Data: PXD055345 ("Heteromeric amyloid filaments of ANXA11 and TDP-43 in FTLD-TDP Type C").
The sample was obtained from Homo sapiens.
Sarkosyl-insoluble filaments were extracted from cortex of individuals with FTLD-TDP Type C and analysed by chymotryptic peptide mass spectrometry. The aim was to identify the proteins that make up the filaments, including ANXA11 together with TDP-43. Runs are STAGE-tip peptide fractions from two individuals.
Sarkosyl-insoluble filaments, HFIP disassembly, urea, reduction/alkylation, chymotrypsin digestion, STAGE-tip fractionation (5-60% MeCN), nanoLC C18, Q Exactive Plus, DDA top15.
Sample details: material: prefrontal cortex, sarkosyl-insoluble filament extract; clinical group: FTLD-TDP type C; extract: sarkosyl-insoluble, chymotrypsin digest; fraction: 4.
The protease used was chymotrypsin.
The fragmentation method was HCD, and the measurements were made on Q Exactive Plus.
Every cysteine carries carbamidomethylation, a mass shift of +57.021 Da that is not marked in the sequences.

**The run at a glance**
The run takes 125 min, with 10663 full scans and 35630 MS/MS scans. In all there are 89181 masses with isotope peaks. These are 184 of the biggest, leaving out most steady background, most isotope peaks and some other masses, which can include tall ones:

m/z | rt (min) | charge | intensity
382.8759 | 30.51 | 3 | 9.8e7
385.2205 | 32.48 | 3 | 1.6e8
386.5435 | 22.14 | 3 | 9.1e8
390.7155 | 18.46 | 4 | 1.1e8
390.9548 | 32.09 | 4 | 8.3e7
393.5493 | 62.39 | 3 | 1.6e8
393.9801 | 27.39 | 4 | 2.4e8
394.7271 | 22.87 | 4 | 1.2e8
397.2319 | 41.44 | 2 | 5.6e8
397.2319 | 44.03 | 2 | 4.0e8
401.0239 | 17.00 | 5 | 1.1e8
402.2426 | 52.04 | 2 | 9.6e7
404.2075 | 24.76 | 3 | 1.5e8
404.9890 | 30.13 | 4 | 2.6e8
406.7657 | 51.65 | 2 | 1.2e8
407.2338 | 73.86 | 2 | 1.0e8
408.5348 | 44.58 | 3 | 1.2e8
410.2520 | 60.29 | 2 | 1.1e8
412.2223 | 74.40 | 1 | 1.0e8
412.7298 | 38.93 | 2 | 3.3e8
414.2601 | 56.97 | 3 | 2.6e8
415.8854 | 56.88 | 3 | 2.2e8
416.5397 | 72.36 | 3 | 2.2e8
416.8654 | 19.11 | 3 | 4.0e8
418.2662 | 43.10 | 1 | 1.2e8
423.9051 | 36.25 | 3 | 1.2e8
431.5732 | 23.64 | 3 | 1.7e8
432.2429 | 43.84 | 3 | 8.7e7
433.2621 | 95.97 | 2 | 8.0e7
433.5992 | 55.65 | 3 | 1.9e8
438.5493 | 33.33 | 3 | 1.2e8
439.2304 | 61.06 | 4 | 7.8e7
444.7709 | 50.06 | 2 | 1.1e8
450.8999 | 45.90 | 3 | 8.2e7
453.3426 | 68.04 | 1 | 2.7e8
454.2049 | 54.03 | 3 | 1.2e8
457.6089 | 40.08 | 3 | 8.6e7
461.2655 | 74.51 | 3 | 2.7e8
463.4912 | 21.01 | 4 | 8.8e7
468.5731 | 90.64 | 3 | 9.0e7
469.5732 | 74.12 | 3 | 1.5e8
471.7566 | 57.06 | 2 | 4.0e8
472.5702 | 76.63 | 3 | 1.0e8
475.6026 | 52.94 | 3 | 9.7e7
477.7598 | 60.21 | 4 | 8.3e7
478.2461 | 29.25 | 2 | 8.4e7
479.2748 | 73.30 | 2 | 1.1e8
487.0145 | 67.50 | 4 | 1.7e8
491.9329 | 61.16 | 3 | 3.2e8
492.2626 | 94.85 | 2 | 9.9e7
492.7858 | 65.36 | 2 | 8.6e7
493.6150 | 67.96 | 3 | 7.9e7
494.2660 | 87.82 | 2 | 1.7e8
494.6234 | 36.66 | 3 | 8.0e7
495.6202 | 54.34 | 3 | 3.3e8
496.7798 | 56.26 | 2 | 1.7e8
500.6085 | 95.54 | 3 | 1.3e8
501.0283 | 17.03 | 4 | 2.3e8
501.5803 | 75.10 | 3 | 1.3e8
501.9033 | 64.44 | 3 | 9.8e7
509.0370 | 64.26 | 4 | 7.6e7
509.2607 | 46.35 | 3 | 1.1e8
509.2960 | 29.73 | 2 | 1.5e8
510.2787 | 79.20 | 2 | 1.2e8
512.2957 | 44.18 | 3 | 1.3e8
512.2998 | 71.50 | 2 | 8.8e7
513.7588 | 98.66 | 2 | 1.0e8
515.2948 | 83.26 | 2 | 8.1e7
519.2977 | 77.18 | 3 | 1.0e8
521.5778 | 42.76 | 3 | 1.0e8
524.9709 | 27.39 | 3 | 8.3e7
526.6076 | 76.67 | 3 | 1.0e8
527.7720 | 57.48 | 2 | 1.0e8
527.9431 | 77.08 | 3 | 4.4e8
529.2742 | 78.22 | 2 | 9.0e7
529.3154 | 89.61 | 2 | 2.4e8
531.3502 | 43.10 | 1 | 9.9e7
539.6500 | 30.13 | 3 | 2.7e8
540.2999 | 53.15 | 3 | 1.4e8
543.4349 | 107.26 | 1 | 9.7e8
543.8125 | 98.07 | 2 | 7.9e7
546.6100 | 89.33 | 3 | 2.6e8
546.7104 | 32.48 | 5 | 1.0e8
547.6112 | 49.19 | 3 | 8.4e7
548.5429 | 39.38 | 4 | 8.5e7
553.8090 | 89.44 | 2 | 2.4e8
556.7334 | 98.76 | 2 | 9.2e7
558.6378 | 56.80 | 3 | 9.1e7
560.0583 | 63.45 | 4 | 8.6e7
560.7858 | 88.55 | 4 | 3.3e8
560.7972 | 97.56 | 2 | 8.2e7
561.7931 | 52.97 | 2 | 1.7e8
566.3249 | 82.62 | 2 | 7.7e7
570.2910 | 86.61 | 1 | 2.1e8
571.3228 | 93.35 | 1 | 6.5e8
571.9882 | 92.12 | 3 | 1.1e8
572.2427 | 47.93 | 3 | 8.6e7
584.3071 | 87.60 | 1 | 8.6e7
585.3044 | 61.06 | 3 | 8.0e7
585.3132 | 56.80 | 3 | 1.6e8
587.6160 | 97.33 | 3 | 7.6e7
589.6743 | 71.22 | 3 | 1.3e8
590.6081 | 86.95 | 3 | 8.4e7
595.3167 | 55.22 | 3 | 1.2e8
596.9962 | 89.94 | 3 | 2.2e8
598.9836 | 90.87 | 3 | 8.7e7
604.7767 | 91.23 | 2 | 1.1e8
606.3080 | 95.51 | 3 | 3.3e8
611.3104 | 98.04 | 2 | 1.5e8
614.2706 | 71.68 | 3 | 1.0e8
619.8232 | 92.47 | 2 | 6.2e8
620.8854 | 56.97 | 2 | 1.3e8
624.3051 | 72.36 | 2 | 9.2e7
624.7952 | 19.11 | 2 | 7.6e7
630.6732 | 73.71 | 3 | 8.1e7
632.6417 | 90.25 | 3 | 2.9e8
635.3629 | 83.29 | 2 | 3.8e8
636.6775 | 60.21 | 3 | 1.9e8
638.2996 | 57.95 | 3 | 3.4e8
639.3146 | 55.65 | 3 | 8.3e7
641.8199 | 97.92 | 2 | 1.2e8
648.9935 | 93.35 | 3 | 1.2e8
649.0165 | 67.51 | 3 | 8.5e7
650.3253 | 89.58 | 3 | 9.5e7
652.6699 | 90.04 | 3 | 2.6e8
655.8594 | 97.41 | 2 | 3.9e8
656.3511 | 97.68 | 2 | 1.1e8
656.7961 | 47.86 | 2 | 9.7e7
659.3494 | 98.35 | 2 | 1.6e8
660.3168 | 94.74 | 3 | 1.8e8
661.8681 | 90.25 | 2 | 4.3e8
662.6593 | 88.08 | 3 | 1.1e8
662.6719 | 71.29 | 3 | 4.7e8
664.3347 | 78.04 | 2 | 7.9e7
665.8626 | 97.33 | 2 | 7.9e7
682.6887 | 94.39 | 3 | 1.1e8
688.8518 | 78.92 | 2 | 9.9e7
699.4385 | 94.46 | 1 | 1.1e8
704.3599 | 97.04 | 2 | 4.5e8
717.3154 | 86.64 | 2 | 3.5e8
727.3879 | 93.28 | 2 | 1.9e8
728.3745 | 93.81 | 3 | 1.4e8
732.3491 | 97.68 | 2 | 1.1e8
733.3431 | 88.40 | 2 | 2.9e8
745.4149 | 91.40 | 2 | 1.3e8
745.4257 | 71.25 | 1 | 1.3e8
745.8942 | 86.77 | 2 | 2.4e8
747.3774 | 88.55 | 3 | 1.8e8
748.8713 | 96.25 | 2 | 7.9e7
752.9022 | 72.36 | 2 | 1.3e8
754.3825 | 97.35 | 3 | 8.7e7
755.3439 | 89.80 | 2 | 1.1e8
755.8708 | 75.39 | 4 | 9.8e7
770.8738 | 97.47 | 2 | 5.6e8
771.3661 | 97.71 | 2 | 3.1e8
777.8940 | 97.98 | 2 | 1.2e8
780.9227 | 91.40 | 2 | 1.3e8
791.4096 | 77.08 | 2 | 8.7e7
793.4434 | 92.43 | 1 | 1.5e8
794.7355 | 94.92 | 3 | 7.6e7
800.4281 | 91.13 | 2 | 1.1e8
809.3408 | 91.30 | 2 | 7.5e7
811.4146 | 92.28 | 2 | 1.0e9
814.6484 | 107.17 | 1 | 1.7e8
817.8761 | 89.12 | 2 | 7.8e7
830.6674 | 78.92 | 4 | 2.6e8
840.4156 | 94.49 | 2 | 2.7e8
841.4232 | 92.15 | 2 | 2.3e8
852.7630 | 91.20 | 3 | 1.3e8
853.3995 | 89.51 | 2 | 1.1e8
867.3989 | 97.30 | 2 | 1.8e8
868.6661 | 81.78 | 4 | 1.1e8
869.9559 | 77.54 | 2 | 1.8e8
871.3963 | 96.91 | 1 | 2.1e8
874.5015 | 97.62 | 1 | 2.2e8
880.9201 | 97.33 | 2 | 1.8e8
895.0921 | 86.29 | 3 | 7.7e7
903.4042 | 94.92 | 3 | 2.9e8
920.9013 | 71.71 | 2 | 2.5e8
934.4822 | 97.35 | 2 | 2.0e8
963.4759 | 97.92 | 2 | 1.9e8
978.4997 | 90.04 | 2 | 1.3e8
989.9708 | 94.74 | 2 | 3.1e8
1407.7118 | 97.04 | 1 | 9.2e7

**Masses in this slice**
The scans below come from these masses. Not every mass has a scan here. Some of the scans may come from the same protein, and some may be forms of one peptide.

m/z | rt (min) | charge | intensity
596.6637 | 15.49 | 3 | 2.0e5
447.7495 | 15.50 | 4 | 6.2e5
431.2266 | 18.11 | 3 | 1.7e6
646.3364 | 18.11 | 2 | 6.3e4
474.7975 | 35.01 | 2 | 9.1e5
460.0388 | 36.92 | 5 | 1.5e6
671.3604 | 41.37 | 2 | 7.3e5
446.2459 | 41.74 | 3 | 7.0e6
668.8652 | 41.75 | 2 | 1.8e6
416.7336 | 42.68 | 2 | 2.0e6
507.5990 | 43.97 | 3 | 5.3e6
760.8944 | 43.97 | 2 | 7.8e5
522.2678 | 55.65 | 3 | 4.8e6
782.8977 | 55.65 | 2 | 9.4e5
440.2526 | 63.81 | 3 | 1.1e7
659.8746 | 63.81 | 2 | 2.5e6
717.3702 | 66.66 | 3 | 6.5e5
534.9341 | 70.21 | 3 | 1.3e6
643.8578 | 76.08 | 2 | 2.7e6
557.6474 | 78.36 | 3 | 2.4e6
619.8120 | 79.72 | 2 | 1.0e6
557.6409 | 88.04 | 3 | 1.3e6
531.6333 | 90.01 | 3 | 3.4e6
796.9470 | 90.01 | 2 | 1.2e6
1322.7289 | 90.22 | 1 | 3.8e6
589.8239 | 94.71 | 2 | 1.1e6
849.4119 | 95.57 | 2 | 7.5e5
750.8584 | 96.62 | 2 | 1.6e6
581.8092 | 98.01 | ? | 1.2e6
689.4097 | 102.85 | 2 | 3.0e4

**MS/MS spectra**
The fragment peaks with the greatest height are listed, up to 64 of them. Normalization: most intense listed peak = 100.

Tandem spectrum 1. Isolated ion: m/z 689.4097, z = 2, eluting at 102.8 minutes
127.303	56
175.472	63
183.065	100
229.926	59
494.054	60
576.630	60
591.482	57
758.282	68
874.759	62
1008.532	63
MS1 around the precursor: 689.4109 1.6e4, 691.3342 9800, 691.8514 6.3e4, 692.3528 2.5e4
Top hit: KIKKSVTKGEM[Oxidation]L (0.45); or something unlisted (0.55)
Peak annotations:
1008.532 y9+

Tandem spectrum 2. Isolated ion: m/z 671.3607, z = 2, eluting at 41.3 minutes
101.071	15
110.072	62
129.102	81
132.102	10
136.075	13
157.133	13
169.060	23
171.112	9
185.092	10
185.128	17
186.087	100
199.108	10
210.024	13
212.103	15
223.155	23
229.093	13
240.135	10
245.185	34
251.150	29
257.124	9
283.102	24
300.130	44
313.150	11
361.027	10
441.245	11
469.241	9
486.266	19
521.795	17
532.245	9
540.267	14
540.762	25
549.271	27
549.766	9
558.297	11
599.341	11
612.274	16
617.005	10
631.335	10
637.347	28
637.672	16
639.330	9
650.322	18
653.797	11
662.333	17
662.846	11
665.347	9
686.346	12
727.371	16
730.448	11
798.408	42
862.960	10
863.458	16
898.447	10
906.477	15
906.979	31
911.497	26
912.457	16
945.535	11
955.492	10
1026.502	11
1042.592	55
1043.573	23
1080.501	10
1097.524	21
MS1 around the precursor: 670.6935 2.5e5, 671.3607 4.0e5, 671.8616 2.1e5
Top hit: ANNPSQKTGQALL (0.99)
Peak annotations:
186.087 b2+
1042.592 y10+
300.130 b3+
245.185 y2+
549.271 b11++
540.762 b11-NH3++
283.102 b3-NH3+
169.060 b2-NH3+
1097.524 b11+
521.795 y10++
612.274 b6+
101.071 Imm-Q
540.267 b11-H2O++
441.245 internal PSQK
730.448 y7+
945.535 y9+
662.846 prec-NH3++
313.150 internal PSQ
1026.502 b10+
1080.501 b11-NH3+
132.102 y1+
898.447 b9+
257.124 internal GQA

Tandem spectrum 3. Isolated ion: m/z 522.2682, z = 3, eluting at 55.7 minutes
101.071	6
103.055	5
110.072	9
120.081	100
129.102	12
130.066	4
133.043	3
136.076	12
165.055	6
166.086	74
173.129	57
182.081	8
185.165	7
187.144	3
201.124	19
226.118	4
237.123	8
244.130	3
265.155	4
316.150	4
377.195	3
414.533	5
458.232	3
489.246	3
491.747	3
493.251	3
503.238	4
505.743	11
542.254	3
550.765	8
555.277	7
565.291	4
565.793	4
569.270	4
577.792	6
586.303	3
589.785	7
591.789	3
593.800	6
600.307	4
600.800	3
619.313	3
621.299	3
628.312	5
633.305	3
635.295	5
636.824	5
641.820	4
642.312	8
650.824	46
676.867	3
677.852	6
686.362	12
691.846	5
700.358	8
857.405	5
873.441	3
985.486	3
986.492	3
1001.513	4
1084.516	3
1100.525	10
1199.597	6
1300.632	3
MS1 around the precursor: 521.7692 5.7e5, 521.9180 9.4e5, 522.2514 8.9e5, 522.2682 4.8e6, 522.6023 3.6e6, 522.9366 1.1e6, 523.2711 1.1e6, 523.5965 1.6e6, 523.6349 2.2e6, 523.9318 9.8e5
Top hit: TVDKSRWQQGNVF (0.99)
Peak annotations:
120.081 Imm-F
166.086 y1+
173.129 a2+
650.824 b11++
201.124 b2+
642.312 b11-NH3++
700.358 b12++
101.071 Imm-Q
593.800 b10++
691.846 b12-NH3++
641.820 b11-H2O++
316.150 b3+
1001.513 b8+
565.793 b9++ M+1
565.291 b9++
265.155 y2+
244.130 internal DK
1300.632 b11+

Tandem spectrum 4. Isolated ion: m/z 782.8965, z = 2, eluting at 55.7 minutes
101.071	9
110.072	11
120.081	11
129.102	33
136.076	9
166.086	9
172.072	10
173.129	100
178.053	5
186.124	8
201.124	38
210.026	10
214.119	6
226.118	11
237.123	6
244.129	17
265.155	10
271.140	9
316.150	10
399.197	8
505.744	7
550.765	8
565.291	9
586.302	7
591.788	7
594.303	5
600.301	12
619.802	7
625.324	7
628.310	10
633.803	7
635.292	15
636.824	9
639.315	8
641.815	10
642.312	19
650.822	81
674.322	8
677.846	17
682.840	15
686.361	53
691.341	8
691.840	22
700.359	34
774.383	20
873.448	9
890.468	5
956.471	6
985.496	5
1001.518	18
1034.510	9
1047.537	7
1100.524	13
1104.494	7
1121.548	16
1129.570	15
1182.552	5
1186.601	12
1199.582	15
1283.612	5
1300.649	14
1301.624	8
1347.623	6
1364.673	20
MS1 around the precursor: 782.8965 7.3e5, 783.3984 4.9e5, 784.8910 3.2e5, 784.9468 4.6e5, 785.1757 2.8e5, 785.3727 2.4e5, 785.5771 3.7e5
Same neutral mass as scan 3, in a different charge state and at about the same time. Recurring here: scan 3's b3+, b8+, b9++, b11+, b11++, b12++, y1+ and y2+.
Top hit: TVDKSRWQQGNVF (0.99)
Peak annotations:
173.129 a2+
650.822 b11++
201.124 b2+
700.359 b12++
691.840 b12-NH3++
774.383 prec-NH3++
1364.673 y11+
642.312 b11-NH3++
1001.518 b8+
244.129 internal DK
1121.548 y9+
682.840 y11++
1129.570 b9+
1300.649 b11+
1186.601 b10+
120.081 Imm-F
316.150 b3+
641.815 b11-H2O++
265.155 y2+
172.072 internal GN
271.140 internal GNV
101.071 Imm-Q
565.291 b9++
1034.510 y8+
166.086 y1+
186.124 internal NV-CO
674.322 y11-NH3++
399.197 internal QGNV
625.324 y10++
214.119 internal NV
1283.612 b11-NH3+

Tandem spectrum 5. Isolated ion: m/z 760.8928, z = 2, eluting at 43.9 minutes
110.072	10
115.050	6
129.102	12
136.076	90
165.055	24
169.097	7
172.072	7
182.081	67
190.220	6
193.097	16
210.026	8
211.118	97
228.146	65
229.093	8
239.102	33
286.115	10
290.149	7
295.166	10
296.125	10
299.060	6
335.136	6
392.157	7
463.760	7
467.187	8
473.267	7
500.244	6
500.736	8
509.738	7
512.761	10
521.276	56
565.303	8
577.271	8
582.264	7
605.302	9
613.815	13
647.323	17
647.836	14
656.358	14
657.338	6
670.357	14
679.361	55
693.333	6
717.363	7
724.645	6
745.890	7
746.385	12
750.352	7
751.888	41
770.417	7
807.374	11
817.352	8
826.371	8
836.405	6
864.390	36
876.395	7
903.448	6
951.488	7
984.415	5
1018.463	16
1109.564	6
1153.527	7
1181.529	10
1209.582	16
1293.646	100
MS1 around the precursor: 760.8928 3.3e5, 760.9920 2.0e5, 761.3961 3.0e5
Top hit: ARPSSASIRDANLY (0.99)
Peak annotations:
1293.646 y12+
211.118 b2-NH3+
136.076 Imm-Y
182.081 y1+
228.146 b2+
521.276 b10++
751.888 prec-H2O++
647.323 y12++
1209.582 b12-NH3+
670.357 b13++
613.815 b12++
512.761 b10-NH3++
295.166 y2+
605.302 b12-NH3++
463.760 b9++
770.417 b8+
951.488 y8+
657.338 b7+
1109.564 y10+

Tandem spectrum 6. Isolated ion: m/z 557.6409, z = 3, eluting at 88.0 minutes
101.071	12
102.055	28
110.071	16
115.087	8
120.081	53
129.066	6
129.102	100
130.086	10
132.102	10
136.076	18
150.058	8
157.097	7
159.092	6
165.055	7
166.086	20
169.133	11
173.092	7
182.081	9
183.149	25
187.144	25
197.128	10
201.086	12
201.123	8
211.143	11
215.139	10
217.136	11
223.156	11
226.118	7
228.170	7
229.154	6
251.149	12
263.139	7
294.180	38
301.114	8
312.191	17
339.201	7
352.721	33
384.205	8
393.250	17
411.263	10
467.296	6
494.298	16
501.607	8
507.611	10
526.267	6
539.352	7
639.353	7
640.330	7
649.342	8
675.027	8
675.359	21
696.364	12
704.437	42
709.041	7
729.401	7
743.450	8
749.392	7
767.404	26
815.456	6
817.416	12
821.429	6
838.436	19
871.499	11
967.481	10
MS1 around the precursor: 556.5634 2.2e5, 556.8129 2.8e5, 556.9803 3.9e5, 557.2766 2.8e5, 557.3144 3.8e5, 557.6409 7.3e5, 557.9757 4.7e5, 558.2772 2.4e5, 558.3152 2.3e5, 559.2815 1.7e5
Top hit: N[Deamidated]GQKPLGAAEPITVKF (0.95)
Peak annotations:
120.081 Imm-F
704.437 y6+
294.180 y2+
352.721 y6++
102.055 Imm-E
767.404 b8+
166.086 y1+
838.436 b9+
312.191 internal PIT
393.250 y3+
494.298 y4+
696.364 b7+
101.071 Imm-Q
411.263 internal PITV
967.481 b10+
197.128 y3++
384.205 b8++
301.114 b3+
639.353 b6+
539.352 internal PITVK
339.201 internal PLGA
749.392 b8-H2O+
467.296 internal QKPL
815.456 y7-H2O+
526.267 b5+

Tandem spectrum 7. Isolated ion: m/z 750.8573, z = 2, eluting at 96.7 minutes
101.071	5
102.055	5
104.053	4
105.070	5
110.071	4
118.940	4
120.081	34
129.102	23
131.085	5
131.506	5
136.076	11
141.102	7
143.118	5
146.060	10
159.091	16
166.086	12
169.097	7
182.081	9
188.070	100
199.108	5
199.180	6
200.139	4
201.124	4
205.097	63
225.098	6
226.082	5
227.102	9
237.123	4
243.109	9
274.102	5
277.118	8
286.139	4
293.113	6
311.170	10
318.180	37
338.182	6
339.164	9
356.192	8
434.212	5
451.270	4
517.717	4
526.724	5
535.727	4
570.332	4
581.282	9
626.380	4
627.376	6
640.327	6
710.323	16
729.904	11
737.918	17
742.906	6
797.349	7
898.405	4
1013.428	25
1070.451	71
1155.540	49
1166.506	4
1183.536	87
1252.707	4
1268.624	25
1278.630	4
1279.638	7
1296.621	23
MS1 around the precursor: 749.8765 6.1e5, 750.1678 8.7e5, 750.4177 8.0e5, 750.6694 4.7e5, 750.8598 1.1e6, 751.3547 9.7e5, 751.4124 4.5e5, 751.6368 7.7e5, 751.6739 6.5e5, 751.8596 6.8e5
Top hit: RNYFESTDGLIW (0.99)
Peak annotations:
1183.536 b10+
1070.451 b9+
205.097 y1+
1155.540 a10+
318.180 y2+
120.081 Imm-F
1013.428 b8+
1268.624 a11+
1296.621 b11+
710.323 b5+
159.091 Imm-W
136.076 Imm-Y
581.282 b4+
277.118 internal FE
797.349 b6+
102.055 Imm-E
434.212 b3+
526.724 b9-H2O++
274.102 internal TDG
286.139 internal DGL
535.727 b9++
898.405 b7+
1166.506 b10-NH3+

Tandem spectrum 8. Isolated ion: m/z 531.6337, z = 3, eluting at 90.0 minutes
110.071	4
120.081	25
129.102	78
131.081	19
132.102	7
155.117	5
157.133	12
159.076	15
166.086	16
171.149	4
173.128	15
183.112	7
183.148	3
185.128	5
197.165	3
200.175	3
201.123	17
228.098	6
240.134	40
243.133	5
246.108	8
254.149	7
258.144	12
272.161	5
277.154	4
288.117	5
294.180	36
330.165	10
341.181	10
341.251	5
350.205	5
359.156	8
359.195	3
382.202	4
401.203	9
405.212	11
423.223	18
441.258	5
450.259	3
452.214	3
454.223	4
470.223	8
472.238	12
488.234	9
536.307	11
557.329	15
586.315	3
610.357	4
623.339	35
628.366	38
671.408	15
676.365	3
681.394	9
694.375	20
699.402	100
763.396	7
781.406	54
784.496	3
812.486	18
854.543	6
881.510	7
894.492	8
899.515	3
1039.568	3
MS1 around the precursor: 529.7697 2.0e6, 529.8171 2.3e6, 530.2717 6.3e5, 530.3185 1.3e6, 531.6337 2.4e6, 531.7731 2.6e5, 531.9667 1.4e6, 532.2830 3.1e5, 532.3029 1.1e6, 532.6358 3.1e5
Top hit: KVLSEAAISASLEKF (0.99)
Peak annotations:
699.402 b7+
781.406 y7+
240.134 internal EK-H2O
628.366 b6+
294.180 y2+
623.339 y5+
120.081 Imm-F
694.375 y6+
131.081 internal SA-CO
812.486 b8+
423.223 y3+
201.123 internal LS
166.086 y1+
557.329 b5+
173.128 internal LS-CO
159.076 internal SA
671.408 a7+
258.144 internal EK
157.133 internal AI-CO
405.212 y3-H2O+
536.307 y4+
330.165 internal LSE
401.203 internal LSEA
681.394 b7-H2O+
359.156 internal SEAA
246.108 internal SAS
894.492 y8+
254.149 internal AIS-H2O
881.510 b9-H2O+
763.396 y7-H2O+
183.112 internal LS-H2O
228.098 internal SAS-H2O
341.251 b3+
288.117 internal SEA
272.161 internal AIS
243.133 internal LE
185.128 internal AI
441.258 b9-H2O++
350.205 b7++
610.357 b6-H2O+
277.154 y2-NH3+
382.202 y7-H2O++
899.515 b9+
200.175 a2+
450.259 b9++
359.195 internal ISAS
784.496 a8+
676.365 y6-H2O+
1039.568 b11-H2O+

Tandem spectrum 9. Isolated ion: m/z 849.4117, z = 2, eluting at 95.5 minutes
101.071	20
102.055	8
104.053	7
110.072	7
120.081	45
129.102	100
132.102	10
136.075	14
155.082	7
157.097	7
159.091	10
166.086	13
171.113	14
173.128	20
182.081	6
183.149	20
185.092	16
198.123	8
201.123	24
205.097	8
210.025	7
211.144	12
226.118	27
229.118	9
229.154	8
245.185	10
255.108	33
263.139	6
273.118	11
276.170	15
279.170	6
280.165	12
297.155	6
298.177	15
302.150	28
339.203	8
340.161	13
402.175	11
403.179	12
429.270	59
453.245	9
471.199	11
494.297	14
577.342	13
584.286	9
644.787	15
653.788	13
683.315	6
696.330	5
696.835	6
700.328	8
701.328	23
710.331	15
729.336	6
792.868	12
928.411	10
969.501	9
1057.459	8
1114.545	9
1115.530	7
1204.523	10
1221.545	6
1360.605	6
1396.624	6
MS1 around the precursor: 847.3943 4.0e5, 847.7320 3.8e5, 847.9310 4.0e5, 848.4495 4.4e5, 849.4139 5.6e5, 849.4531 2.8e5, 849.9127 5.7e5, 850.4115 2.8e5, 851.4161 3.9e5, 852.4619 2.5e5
Top hit: LPQNMTQDEFKSLF (0.99)
Peak annotations:
120.081 Imm-F
701.328 b12-H2O++
183.149 a2+
101.071 Imm-Q
710.331 b12++
494.297 y4+
166.086 y1+
340.161 internal PQN
792.868 y13++
211.144 b2+
471.199 internal PQNM
1204.523 b10+
928.411 b8+
453.245 b4+
584.286 b5+
1114.545 y9+
102.055 Imm-E
1057.459 b9+
339.203 b3+
104.053 Imm-M
279.170 y2+

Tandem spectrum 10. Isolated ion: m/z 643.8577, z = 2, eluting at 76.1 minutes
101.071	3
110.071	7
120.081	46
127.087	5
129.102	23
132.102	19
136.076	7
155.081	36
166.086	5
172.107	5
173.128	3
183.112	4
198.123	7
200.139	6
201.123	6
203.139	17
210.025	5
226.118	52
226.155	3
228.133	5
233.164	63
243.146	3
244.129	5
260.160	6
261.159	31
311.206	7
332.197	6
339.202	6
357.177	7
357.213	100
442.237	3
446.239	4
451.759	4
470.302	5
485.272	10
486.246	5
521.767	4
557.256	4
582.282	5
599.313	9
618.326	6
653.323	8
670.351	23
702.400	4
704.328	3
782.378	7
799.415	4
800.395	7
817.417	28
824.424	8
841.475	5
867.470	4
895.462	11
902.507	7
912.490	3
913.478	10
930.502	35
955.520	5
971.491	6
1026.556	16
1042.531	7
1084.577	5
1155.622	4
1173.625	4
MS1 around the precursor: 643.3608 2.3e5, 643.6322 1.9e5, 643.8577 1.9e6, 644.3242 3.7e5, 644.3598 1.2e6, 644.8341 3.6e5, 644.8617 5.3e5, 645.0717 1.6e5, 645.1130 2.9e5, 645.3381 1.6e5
Top hit: IFANKQDLPGAL (0.99)
Peak annotations:
357.213 y4+
233.164 a2+
226.118 internal PGA
120.081 Imm-F
155.081 internal PG
930.502 b8+
261.159 b2+
817.417 b7+
132.102 y1+
203.139 y2+
1026.556 y10+
913.478 b8-NH3+
485.272 internal KQDL
800.395 b7-NH3+
902.507 a8+
357.177 internal QDL
260.160 y3+
332.197 b3+
339.202 y4-H2O+
127.087 internal PG-CO
1084.577 b10+
841.475 y8+
955.520 y9+
446.239 b4+
1173.625 y11+
1155.622 b11+
799.415 b7-H2O+
243.146 b2-H2O+
101.071 Imm-Q
912.490 b8-H2O+
442.237 internal ANKQ

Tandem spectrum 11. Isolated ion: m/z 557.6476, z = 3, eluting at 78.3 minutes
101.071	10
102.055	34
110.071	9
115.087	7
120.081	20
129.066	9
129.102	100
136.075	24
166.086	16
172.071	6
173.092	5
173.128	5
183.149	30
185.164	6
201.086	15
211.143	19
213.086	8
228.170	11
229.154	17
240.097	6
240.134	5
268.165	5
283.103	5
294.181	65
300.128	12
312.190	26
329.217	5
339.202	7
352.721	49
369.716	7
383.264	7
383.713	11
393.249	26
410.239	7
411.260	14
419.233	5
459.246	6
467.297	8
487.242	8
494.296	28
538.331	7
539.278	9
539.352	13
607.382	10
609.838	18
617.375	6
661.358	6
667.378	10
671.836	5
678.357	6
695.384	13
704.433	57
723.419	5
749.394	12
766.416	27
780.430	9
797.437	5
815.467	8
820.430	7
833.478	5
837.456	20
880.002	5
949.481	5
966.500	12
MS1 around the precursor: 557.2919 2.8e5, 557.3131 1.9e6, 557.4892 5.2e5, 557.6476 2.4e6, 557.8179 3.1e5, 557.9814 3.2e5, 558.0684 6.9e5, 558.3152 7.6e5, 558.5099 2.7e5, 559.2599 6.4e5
Top hit: NGQKPLGAAEPITVKF at M+1 (0.99)
Peak annotations:
294.181 y2+
704.433 y6+
352.721 y6++
102.055 Imm-E
183.149 internal PL-CO
494.296 y4+
766.416 b8+
393.249 y3+
312.190 internal PIT
120.081 Imm-F
837.456 b9+
211.143 internal PL
166.086 y1+
201.086 internal AE
411.260 internal PITV
695.384 b7+
539.352 internal PITVK
749.394 b8-NH3+
300.128 b3+
966.500 b10+
383.713 b8++
228.170 internal VK
607.382 y5+
101.071 Imm-Q
129.066 internal GA
539.278 internal PLGAAE
467.297 internal QKPL
815.467 y7-H2O+
339.202 internal PLGA
820.430 b9-NH3+
410.239 internal PLGAA
172.071 b2+
678.357 b7-NH3+
173.092 internal AE-CO
268.165 internal PLG
283.103 b3-NH3+
419.233 b9++
833.478 y7+
329.217 internal TVK
949.481 b10-NH3+

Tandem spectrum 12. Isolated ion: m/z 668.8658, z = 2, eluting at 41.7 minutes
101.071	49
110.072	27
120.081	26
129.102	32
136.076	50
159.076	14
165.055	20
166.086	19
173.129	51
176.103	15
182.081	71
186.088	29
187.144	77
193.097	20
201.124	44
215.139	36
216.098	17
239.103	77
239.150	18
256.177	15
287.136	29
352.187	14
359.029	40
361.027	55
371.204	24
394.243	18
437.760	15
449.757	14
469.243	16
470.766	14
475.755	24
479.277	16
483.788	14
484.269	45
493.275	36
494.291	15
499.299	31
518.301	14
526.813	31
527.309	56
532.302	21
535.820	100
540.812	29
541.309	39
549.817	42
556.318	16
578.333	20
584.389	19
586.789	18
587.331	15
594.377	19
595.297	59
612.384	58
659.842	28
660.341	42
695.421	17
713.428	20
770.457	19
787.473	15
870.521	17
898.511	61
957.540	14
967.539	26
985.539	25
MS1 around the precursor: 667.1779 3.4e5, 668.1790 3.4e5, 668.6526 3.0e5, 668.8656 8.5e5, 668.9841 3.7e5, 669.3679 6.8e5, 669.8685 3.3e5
Top hit: VRDKITGQSLGY (0.99)
Peak annotations:
239.103 y2+
187.144 internal IT-CO
182.081 y1+
898.511 b8+
612.384 b5+
173.129 internal SL-CO
136.076 Imm-Y
101.071 Imm-Q
484.269 b9-H2O++
201.124 internal SL
549.817 b10++
541.309 b10-NH3++
215.139 internal IT
493.275 b9++
499.299 b4+
540.812 b10-H2O++
287.136 internal TGQ
186.088 internal GQ
967.539 b9-H2O+
985.539 b9+
371.204 b3+
713.428 b6+
578.333 b11++
770.457 b7+
584.389 a5+
594.377 b5-H2O+
239.150 b2-NH3+
216.098 internal QS
695.421 b6-H2O+
870.521 a8+
256.177 b2+
449.757 b8++
159.076 internal TG
352.187 y3+

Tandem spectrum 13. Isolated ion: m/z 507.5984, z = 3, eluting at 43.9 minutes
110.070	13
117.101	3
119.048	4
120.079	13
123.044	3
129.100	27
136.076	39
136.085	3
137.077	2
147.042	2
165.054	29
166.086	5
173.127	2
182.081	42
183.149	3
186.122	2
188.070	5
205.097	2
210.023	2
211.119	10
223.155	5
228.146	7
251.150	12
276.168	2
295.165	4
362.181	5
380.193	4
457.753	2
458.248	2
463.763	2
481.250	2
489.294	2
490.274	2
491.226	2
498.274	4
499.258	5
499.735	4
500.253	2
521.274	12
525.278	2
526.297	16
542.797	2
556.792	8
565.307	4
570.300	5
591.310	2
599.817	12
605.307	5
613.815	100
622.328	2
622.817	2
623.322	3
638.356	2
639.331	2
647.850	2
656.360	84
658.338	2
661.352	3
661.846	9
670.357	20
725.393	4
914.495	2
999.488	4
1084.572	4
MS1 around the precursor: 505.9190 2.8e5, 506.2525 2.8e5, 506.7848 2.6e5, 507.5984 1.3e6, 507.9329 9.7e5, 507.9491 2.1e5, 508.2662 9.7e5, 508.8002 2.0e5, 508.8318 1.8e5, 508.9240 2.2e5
The same neutral mass as scan 5, at another charge and at about the same time. The peaks in common include that scan's b2+, b9++, b10++, b12++, b13++, y1+ and y2+.
Top hit: ARPSSASIRDANLY (0.99)
Peak annotations:
613.815 b12++
182.081 y1+
136.076 Imm-Y
670.357 b13++
521.274 b10++
211.119 b2-NH3+
661.846 b13-NH3++
556.792 b11++
228.146 b2+
570.300 b6+
605.307 b12-NH3++
499.258 b5+
295.165 y2+
661.352 b13-H2O++
463.763 b9++
481.250 b5-H2O+
137.077 Imm-Y M+1

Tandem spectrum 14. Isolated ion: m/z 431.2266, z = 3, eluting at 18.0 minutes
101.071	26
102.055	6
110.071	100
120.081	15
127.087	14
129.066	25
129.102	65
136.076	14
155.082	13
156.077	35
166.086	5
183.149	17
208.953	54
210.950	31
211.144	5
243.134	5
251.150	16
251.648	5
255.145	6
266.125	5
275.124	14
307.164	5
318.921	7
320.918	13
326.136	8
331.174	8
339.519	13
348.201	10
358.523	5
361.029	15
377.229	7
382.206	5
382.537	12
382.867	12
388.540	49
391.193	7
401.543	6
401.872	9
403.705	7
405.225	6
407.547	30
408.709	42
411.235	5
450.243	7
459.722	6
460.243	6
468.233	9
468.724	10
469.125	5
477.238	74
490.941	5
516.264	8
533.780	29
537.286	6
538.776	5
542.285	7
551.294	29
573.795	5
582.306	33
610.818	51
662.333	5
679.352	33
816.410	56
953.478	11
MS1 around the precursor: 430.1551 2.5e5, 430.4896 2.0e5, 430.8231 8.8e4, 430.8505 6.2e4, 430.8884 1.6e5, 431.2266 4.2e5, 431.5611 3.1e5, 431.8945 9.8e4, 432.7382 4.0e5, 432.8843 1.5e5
Top hit: AGPLHHQTQRF (0.99)
Peak annotations:
110.071 Imm-H
477.238 y7++
816.410 y6+
610.818 y10++
388.540 y9+++
408.709 y6++
582.306 y9++
679.352 y5+
407.547 y10+++
533.780 y8++
551.294 y4+
101.071 a2+
129.066 b2+
183.149 internal PL-CO
251.150 internal LH
120.081 Imm-F
275.124 internal HH
127.087 internal GP-CO
155.082 internal GP
468.724 y7-NH3++
348.201 internal PLH
468.233 y7-H2O++
331.174 y5-H2O++
516.264 internal LHHQ
450.243 y3+
405.225 internal GPLH
166.086 y1+
211.144 internal PL
266.125 internal HQ
573.795 y9-NH3++
307.164 b6++

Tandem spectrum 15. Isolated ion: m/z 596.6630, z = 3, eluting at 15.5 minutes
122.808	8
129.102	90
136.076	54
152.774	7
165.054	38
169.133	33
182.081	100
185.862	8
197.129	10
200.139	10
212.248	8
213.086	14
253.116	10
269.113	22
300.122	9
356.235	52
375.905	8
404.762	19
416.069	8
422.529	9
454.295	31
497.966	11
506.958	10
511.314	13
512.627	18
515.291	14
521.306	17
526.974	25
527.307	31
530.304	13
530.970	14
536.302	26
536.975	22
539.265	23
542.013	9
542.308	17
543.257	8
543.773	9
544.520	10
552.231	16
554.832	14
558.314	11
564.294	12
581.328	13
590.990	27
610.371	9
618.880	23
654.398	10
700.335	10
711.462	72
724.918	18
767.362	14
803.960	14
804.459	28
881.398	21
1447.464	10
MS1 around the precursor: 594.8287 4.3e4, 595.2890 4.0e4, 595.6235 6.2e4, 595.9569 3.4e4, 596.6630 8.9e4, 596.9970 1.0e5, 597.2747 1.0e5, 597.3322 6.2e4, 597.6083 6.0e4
Top hit: NRIKAKPVNSKPDSAY (0.99)
Peak annotations:
182.081 y1+
711.462 b6+
136.076 Imm-Y
356.235 b6++
169.133 internal PV-CO
454.295 b8++
590.990 prec-NH3+++
539.265 y10++
618.880 b11++
881.398 y8+
404.762 b7++
724.918 b13++
552.231 y5+
767.362 y7+
554.832 b10++
213.086 internal PD
803.960 b15++
511.314 b9++
197.129 internal PV
200.139 internal KA
253.116 y2+
610.371 b11-NH3++

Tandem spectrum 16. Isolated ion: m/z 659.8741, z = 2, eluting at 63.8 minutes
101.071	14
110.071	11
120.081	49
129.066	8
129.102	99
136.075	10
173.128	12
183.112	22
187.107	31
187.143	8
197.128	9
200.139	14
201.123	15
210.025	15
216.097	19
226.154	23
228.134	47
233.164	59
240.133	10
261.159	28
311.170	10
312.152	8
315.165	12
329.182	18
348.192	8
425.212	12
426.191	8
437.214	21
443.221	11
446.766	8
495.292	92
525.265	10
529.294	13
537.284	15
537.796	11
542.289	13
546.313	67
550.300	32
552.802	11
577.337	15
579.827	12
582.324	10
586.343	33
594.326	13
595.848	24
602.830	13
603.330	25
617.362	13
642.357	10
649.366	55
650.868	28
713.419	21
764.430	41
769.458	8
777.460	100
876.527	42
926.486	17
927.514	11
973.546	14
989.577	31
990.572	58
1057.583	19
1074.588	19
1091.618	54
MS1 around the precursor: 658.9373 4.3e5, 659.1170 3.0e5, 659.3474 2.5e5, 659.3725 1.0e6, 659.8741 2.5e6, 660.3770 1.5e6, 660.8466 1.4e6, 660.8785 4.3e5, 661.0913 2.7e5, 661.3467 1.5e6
Top hit: GAVTNVKVIRDF (0.99)
Peak annotations:
777.460 y6+
546.313 y9++
990.572 y8+
649.366 y5+
1091.618 y9+
120.081 Imm-F
228.134 b3+
876.527 y7+
550.300 y4+
650.868 prec-H2O++
595.848 y10++
183.112 internal VT-H2O
437.214 y3+
1074.588 y9-NH3+
216.097 internal TN
329.182 b4+
577.337 b11++
201.123 internal VT
101.071 a2+
200.139 a3+
973.546 y8-NH3+
542.289 b6+
315.165 internal VTN
425.212 b5-H2O+
173.128 internal VT-CO
537.796 y9-NH3++
443.221 b5+
311.170 b4-H2O+
525.265 b6-NH3+
769.458 b8+
129.066 b2+

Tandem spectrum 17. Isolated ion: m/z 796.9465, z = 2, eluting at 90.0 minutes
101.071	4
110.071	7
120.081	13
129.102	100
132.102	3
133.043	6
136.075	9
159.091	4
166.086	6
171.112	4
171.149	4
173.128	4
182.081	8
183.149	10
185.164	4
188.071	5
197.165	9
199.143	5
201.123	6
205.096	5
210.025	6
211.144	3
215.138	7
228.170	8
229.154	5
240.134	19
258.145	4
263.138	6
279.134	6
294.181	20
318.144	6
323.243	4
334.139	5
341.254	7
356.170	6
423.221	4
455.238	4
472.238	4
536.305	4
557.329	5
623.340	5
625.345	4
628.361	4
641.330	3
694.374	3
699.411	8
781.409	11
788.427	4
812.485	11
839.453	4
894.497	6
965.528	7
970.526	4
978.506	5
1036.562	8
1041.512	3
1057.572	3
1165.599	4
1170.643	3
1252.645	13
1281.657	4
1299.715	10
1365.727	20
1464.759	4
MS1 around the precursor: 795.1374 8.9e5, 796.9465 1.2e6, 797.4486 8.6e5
Same neutral mass as scan 8, at another charge and at about the same time. Shared peaks include that scan's y1+, y2+, y3+, y4+, y5+, y6+, y7+ and y8+.
Top hit: KVLSEAAISASLEKF (0.99)
Peak annotations:
1365.727 y13+
294.181 y2+
1252.645 y12+
120.081 Imm-F
812.485 b8+
781.409 y7+
1299.715 b13+
228.170 b2+
699.411 b7+
1036.562 y10+
341.254 b3+
965.528 y9+
894.497 y8+
166.086 y1+
623.340 y5+
557.329 b5+
788.427 prec-NH3++
628.361 b6+
423.221 y3+
536.305 y4+
323.243 b3-H2O+
1165.599 y11+
1057.572 b11+
211.144 b2-NH3+
694.374 y6+

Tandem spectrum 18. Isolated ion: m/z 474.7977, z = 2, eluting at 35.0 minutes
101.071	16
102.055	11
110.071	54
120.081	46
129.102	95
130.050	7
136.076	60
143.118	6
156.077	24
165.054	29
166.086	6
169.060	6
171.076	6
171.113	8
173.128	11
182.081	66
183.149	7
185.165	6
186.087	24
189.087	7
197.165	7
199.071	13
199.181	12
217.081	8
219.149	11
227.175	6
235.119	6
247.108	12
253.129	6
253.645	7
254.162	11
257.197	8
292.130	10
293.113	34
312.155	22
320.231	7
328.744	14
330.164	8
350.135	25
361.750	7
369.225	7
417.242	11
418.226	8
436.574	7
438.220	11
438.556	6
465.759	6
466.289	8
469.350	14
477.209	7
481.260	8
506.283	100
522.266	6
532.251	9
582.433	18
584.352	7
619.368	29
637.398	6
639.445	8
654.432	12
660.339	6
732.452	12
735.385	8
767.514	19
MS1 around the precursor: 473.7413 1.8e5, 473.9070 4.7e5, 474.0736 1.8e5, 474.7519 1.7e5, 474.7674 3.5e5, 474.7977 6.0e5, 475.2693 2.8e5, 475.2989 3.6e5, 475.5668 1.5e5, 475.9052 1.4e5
Top hit: KKVILGQY (0.99)
Peak annotations:
182.081 y1+
136.076 Imm-Y
293.113 y2-NH3+
350.135 y3-NH3+
767.514 b7+
582.433 b5+
101.071 Imm-Q
469.350 b4+
292.130 y2-H2O+
466.289 prec-NH3++
257.197 b2+
320.231 b6++

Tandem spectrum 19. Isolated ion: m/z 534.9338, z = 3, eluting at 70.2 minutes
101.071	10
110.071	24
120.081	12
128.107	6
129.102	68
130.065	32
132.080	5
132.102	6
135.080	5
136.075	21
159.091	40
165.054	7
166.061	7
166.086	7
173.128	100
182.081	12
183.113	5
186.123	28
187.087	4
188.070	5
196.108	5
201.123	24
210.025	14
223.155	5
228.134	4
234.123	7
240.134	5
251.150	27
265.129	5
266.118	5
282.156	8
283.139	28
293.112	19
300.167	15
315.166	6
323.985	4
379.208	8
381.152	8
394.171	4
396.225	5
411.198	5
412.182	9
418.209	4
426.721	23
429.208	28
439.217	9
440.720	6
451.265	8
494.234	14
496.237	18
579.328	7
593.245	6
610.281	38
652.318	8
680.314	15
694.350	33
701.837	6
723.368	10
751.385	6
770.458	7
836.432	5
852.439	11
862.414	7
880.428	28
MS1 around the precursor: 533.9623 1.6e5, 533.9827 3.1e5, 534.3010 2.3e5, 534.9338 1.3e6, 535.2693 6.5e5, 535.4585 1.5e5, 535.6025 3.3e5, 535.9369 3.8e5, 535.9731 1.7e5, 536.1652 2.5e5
Top hit: TVLHQDWLNGKEY (0.99)
Peak annotations:
173.128 a2+
159.091 Imm-W
610.281 y5+
694.350 b6+
880.428 b7+
186.123 internal GK
429.208 internal NGKE
251.150 internal LH
201.123 b2+
110.071 Imm-H
136.075 Imm-Y
293.112 y2-H2O+
496.237 y4+
300.167 internal NGK
494.234 internal LHQD
182.081 y1+
852.439 a7+
101.071 Imm-Q
723.368 y6+
439.217 y3+
381.152 internal HQD
379.208 internal LHQ
451.265 b4+
862.414 b7-H2O+
579.328 b5+
701.837 y11++
315.166 internal GKE
440.720 b7++
183.113 b2-H2O+
223.155 internal LH-CO
228.134 internal LN

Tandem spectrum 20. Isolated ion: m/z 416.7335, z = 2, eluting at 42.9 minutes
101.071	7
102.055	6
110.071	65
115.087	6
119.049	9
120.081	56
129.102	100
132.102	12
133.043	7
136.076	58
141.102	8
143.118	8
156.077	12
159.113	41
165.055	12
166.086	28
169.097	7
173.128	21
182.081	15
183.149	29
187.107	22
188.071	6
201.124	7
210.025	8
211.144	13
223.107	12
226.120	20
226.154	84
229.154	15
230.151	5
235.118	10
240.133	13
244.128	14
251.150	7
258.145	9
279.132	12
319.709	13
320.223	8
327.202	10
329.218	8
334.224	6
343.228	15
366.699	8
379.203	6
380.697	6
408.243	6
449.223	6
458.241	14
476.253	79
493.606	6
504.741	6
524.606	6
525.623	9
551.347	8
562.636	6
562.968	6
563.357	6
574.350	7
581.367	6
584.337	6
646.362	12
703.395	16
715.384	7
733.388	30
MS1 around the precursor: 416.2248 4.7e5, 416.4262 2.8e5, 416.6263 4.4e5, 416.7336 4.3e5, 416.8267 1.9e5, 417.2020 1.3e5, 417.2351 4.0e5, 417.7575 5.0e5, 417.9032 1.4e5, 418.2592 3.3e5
Top hit: VSGLPKTM (0.99)
Peak annotations:
476.253 y4+
159.113 a2+
733.388 y7+
187.107 b2+
226.120 b3-H2O+
458.241 y4-H2O+
244.128 b3+
240.133 internal SGL-H2O
646.362 y6+
327.202 internal PKT
258.145 internal SGL
169.097 b2-H2O+
715.384 y7-H2O+
379.203 y3+

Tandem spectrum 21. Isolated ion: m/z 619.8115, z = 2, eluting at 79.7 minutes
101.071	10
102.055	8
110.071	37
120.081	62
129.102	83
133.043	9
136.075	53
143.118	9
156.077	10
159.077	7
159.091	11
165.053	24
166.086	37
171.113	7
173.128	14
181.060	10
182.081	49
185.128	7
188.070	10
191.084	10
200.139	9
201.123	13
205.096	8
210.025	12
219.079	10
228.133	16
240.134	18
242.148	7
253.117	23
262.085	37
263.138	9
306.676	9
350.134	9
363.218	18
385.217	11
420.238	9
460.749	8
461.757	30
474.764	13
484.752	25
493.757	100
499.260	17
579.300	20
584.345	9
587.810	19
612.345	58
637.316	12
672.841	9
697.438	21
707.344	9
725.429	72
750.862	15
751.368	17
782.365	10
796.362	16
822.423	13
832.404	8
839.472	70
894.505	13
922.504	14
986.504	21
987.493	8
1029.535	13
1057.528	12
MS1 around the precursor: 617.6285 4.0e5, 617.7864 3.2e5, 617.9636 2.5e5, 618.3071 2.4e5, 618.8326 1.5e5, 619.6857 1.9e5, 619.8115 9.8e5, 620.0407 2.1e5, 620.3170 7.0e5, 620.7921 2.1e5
Top hit: RLDNLLNM[Oxidation]AY (0.99)
Peak annotations:
493.757 b8++
725.429 b6+
839.472 b7+
612.345 b5+
136.075 Imm-Y
182.081 y1+
262.085 internal NM[Oxidation]
484.752 b8-H2O++
253.117 y2+
986.504 b8+
697.438 a6+
587.810 prec-CH4SO++
363.218 b6++
499.260 b4+
228.133 internal NL
922.504 b8-CH4SO+
385.217 b3+
219.079 internal M[Oxidation]A
191.084 internal M[Oxidation]A-CO
584.345 a5+
420.238 b7++
200.139 internal NL-CO
306.676 b5++

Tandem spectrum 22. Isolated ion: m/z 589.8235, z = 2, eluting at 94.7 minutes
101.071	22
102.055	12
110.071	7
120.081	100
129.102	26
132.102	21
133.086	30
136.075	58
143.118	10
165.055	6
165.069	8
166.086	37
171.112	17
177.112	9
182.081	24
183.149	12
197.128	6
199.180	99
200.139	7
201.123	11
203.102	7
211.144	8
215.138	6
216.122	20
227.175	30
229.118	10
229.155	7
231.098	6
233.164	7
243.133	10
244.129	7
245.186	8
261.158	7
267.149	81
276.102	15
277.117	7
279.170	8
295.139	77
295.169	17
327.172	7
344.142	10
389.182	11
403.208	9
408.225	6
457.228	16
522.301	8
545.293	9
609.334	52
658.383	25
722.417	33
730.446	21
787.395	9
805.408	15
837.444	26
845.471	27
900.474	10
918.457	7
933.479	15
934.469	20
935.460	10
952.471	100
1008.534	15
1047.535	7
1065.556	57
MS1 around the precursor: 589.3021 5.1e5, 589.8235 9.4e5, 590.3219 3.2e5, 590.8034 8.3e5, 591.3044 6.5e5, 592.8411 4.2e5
Top hit: LLDDISSRIF (0.99)
Peak annotations:
120.081 Imm-F
952.471 y8+
199.180 a2+
1065.556 y9+
609.334 y5+
166.086 y1+
722.417 y6+
227.175 b2+
837.444 y7+
934.469 y8-H2O+
457.228 b4+
201.123 internal IS
900.474 b8+
344.142 internal LDD
229.118 internal LD
522.301 y4+
279.170 y2+
261.158 y2-H2O+
1047.535 y9-H2O+

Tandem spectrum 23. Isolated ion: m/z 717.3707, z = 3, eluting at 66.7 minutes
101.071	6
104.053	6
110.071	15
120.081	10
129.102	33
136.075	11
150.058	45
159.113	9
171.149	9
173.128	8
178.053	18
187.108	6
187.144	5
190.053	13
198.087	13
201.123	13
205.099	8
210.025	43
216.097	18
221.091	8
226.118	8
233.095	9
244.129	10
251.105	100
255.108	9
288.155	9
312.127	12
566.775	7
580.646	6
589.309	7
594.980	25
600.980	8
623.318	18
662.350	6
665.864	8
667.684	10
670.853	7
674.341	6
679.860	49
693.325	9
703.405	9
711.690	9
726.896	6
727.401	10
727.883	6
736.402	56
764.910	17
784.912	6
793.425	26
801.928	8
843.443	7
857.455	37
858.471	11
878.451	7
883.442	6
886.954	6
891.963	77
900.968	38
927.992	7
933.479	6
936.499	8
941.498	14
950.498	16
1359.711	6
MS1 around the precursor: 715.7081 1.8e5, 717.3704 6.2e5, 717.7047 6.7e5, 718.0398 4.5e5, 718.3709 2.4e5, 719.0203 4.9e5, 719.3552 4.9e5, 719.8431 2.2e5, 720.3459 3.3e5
Top hit: NTDKPHPRGEILIGGQSVTM (0.99)
Peak annotations:
251.105 y2+
891.963 b17-H2O++
736.402 b13++
679.860 b12++
150.058 y1+
900.968 b17++
857.455 b16++
793.425 b15++
623.318 b11++
216.097 b2+
764.910 b14++
950.498 b18++
110.071 Imm-H
941.498 b18-H2O++
201.123 internal VT
198.087 b2-H2O+
244.129 internal DK
727.401 b13-H2O++
288.155 internal SVT
233.095 y2-H2O+
159.113 internal SV-CO
693.325 b6+
711.690 prec-NH3+++
173.128 internal VT-CO
670.853 b12-H2O++
566.775 b10++
101.071 Imm-Q
727.883 b13-NH3++
104.053 Imm-M
784.912 b15-NH3++
187.108 internal SV

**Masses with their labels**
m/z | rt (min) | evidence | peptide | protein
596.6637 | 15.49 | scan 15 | NRIKAKPVNSKPDSAY | ACSL3
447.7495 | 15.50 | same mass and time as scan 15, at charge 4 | NRIKAKPVNSKPDSAY | ACSL3
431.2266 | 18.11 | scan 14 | AGPLHHQTQRF | ELAVL3
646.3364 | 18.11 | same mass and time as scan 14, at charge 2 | AGPLHHQTQRF | ELAVL3
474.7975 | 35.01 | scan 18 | KKVILGQY | ACSL3
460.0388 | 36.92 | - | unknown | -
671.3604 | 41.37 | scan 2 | ANNPSQKTGQALL | ELAVL3
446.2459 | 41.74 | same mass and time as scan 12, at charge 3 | VRDKITGQSLGY | ELAVL3 (or a close relative)
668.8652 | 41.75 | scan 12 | VRDKITGQSLGY | ELAVL3 (or a close relative)
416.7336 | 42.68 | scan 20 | VSGLPKTM | ELAVL3 (or a close relative)
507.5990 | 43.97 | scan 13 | ARPSSASIRDANLY | ELAVL3 (or a close relative)
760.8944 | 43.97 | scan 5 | ARPSSASIRDANLY | ELAVL3 (or a close relative)
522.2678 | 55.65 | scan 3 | TVDKSRWQQGNVF | Immunoglobulin gamma-1 heavy chain (P0DOX5) (or a close relative)
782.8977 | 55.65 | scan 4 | TVDKSRWQQGNVF | Immunoglobulin gamma-1 heavy chain (P0DOX5) (or a close relative)
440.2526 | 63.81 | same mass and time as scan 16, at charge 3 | GAVTNVKVIRDF | ELAVL3 (or a close relative)
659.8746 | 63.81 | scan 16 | GAVTNVKVIRDF | ELAVL3 (or a close relative)
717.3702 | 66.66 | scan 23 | NTDKPHPRGEILIGGQSVTM | ACSL3
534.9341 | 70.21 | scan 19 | TVLHQDWLNGKEY | Immunoglobulin gamma-1 heavy chain (P0DOX5) (or a close relative)
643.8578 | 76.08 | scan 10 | IFANKQDLPGAL | ARL2
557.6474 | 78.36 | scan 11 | NGQKPLGAAEPITVKF at M+1 | ELAVL3
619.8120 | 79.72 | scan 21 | RLDNLLNM[Oxidation]AY | ELAVL3 (or a close relative)
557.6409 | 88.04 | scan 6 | N[Deamidated]GQKPLGAAEPITVKF | ELAVL3
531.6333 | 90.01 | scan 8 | KVLSEAAISASLEKF | ACSL3
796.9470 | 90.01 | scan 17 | KVLSEAAISASLEKF | ACSL3
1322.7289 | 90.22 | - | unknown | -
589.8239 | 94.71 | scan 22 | LLDDISSRIF | ARL2
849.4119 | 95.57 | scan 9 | LPQNMTQDEFKSLF | ELAVL3
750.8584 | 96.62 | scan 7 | RNYFESTDGLIW | ARL2
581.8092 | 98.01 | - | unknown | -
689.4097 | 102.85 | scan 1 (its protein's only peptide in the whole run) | KIKKSVTKGEM[Oxidation]L (only a guess) | MAGEB2, if the peptide is right (rests on one peptide)

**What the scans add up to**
- Scans 2, 5, 6, 9, 11, 12, 13, 14, 16, 20 and 21: 9 peptides of ELAV-like protein 3 (ELAVL3, Q14576). These scans cover residues 46-59, 71-82, 115-136, 187-215, 227-247 and 308-319 of its 367 residues. 5 of the peptides could also come from a close relative.
- Scans 3, 4 and 19: 2 peptides of Immunoglobulin gamma-1 heavy chain (P0DOX5). These scans cover residues 309-321 and 413-425 of its 449 residues. Each could also come from a close relative.
- Scans 7, 10 and 22: 3 peptides of ADP-ribosylation factor-like protein 2 (ARL2, P36404). These scans cover residues 78-89, 122-133 and 172-181 of its 184 residues.
- Scans 8, 15, 17, 18 and 23: 4 peptides of Fatty acid CoA ligase Acsl3 (ACSL3, O95573). These scans cover residues 53-68, 125-132, 518-537 and 660-674 of its 720 residues.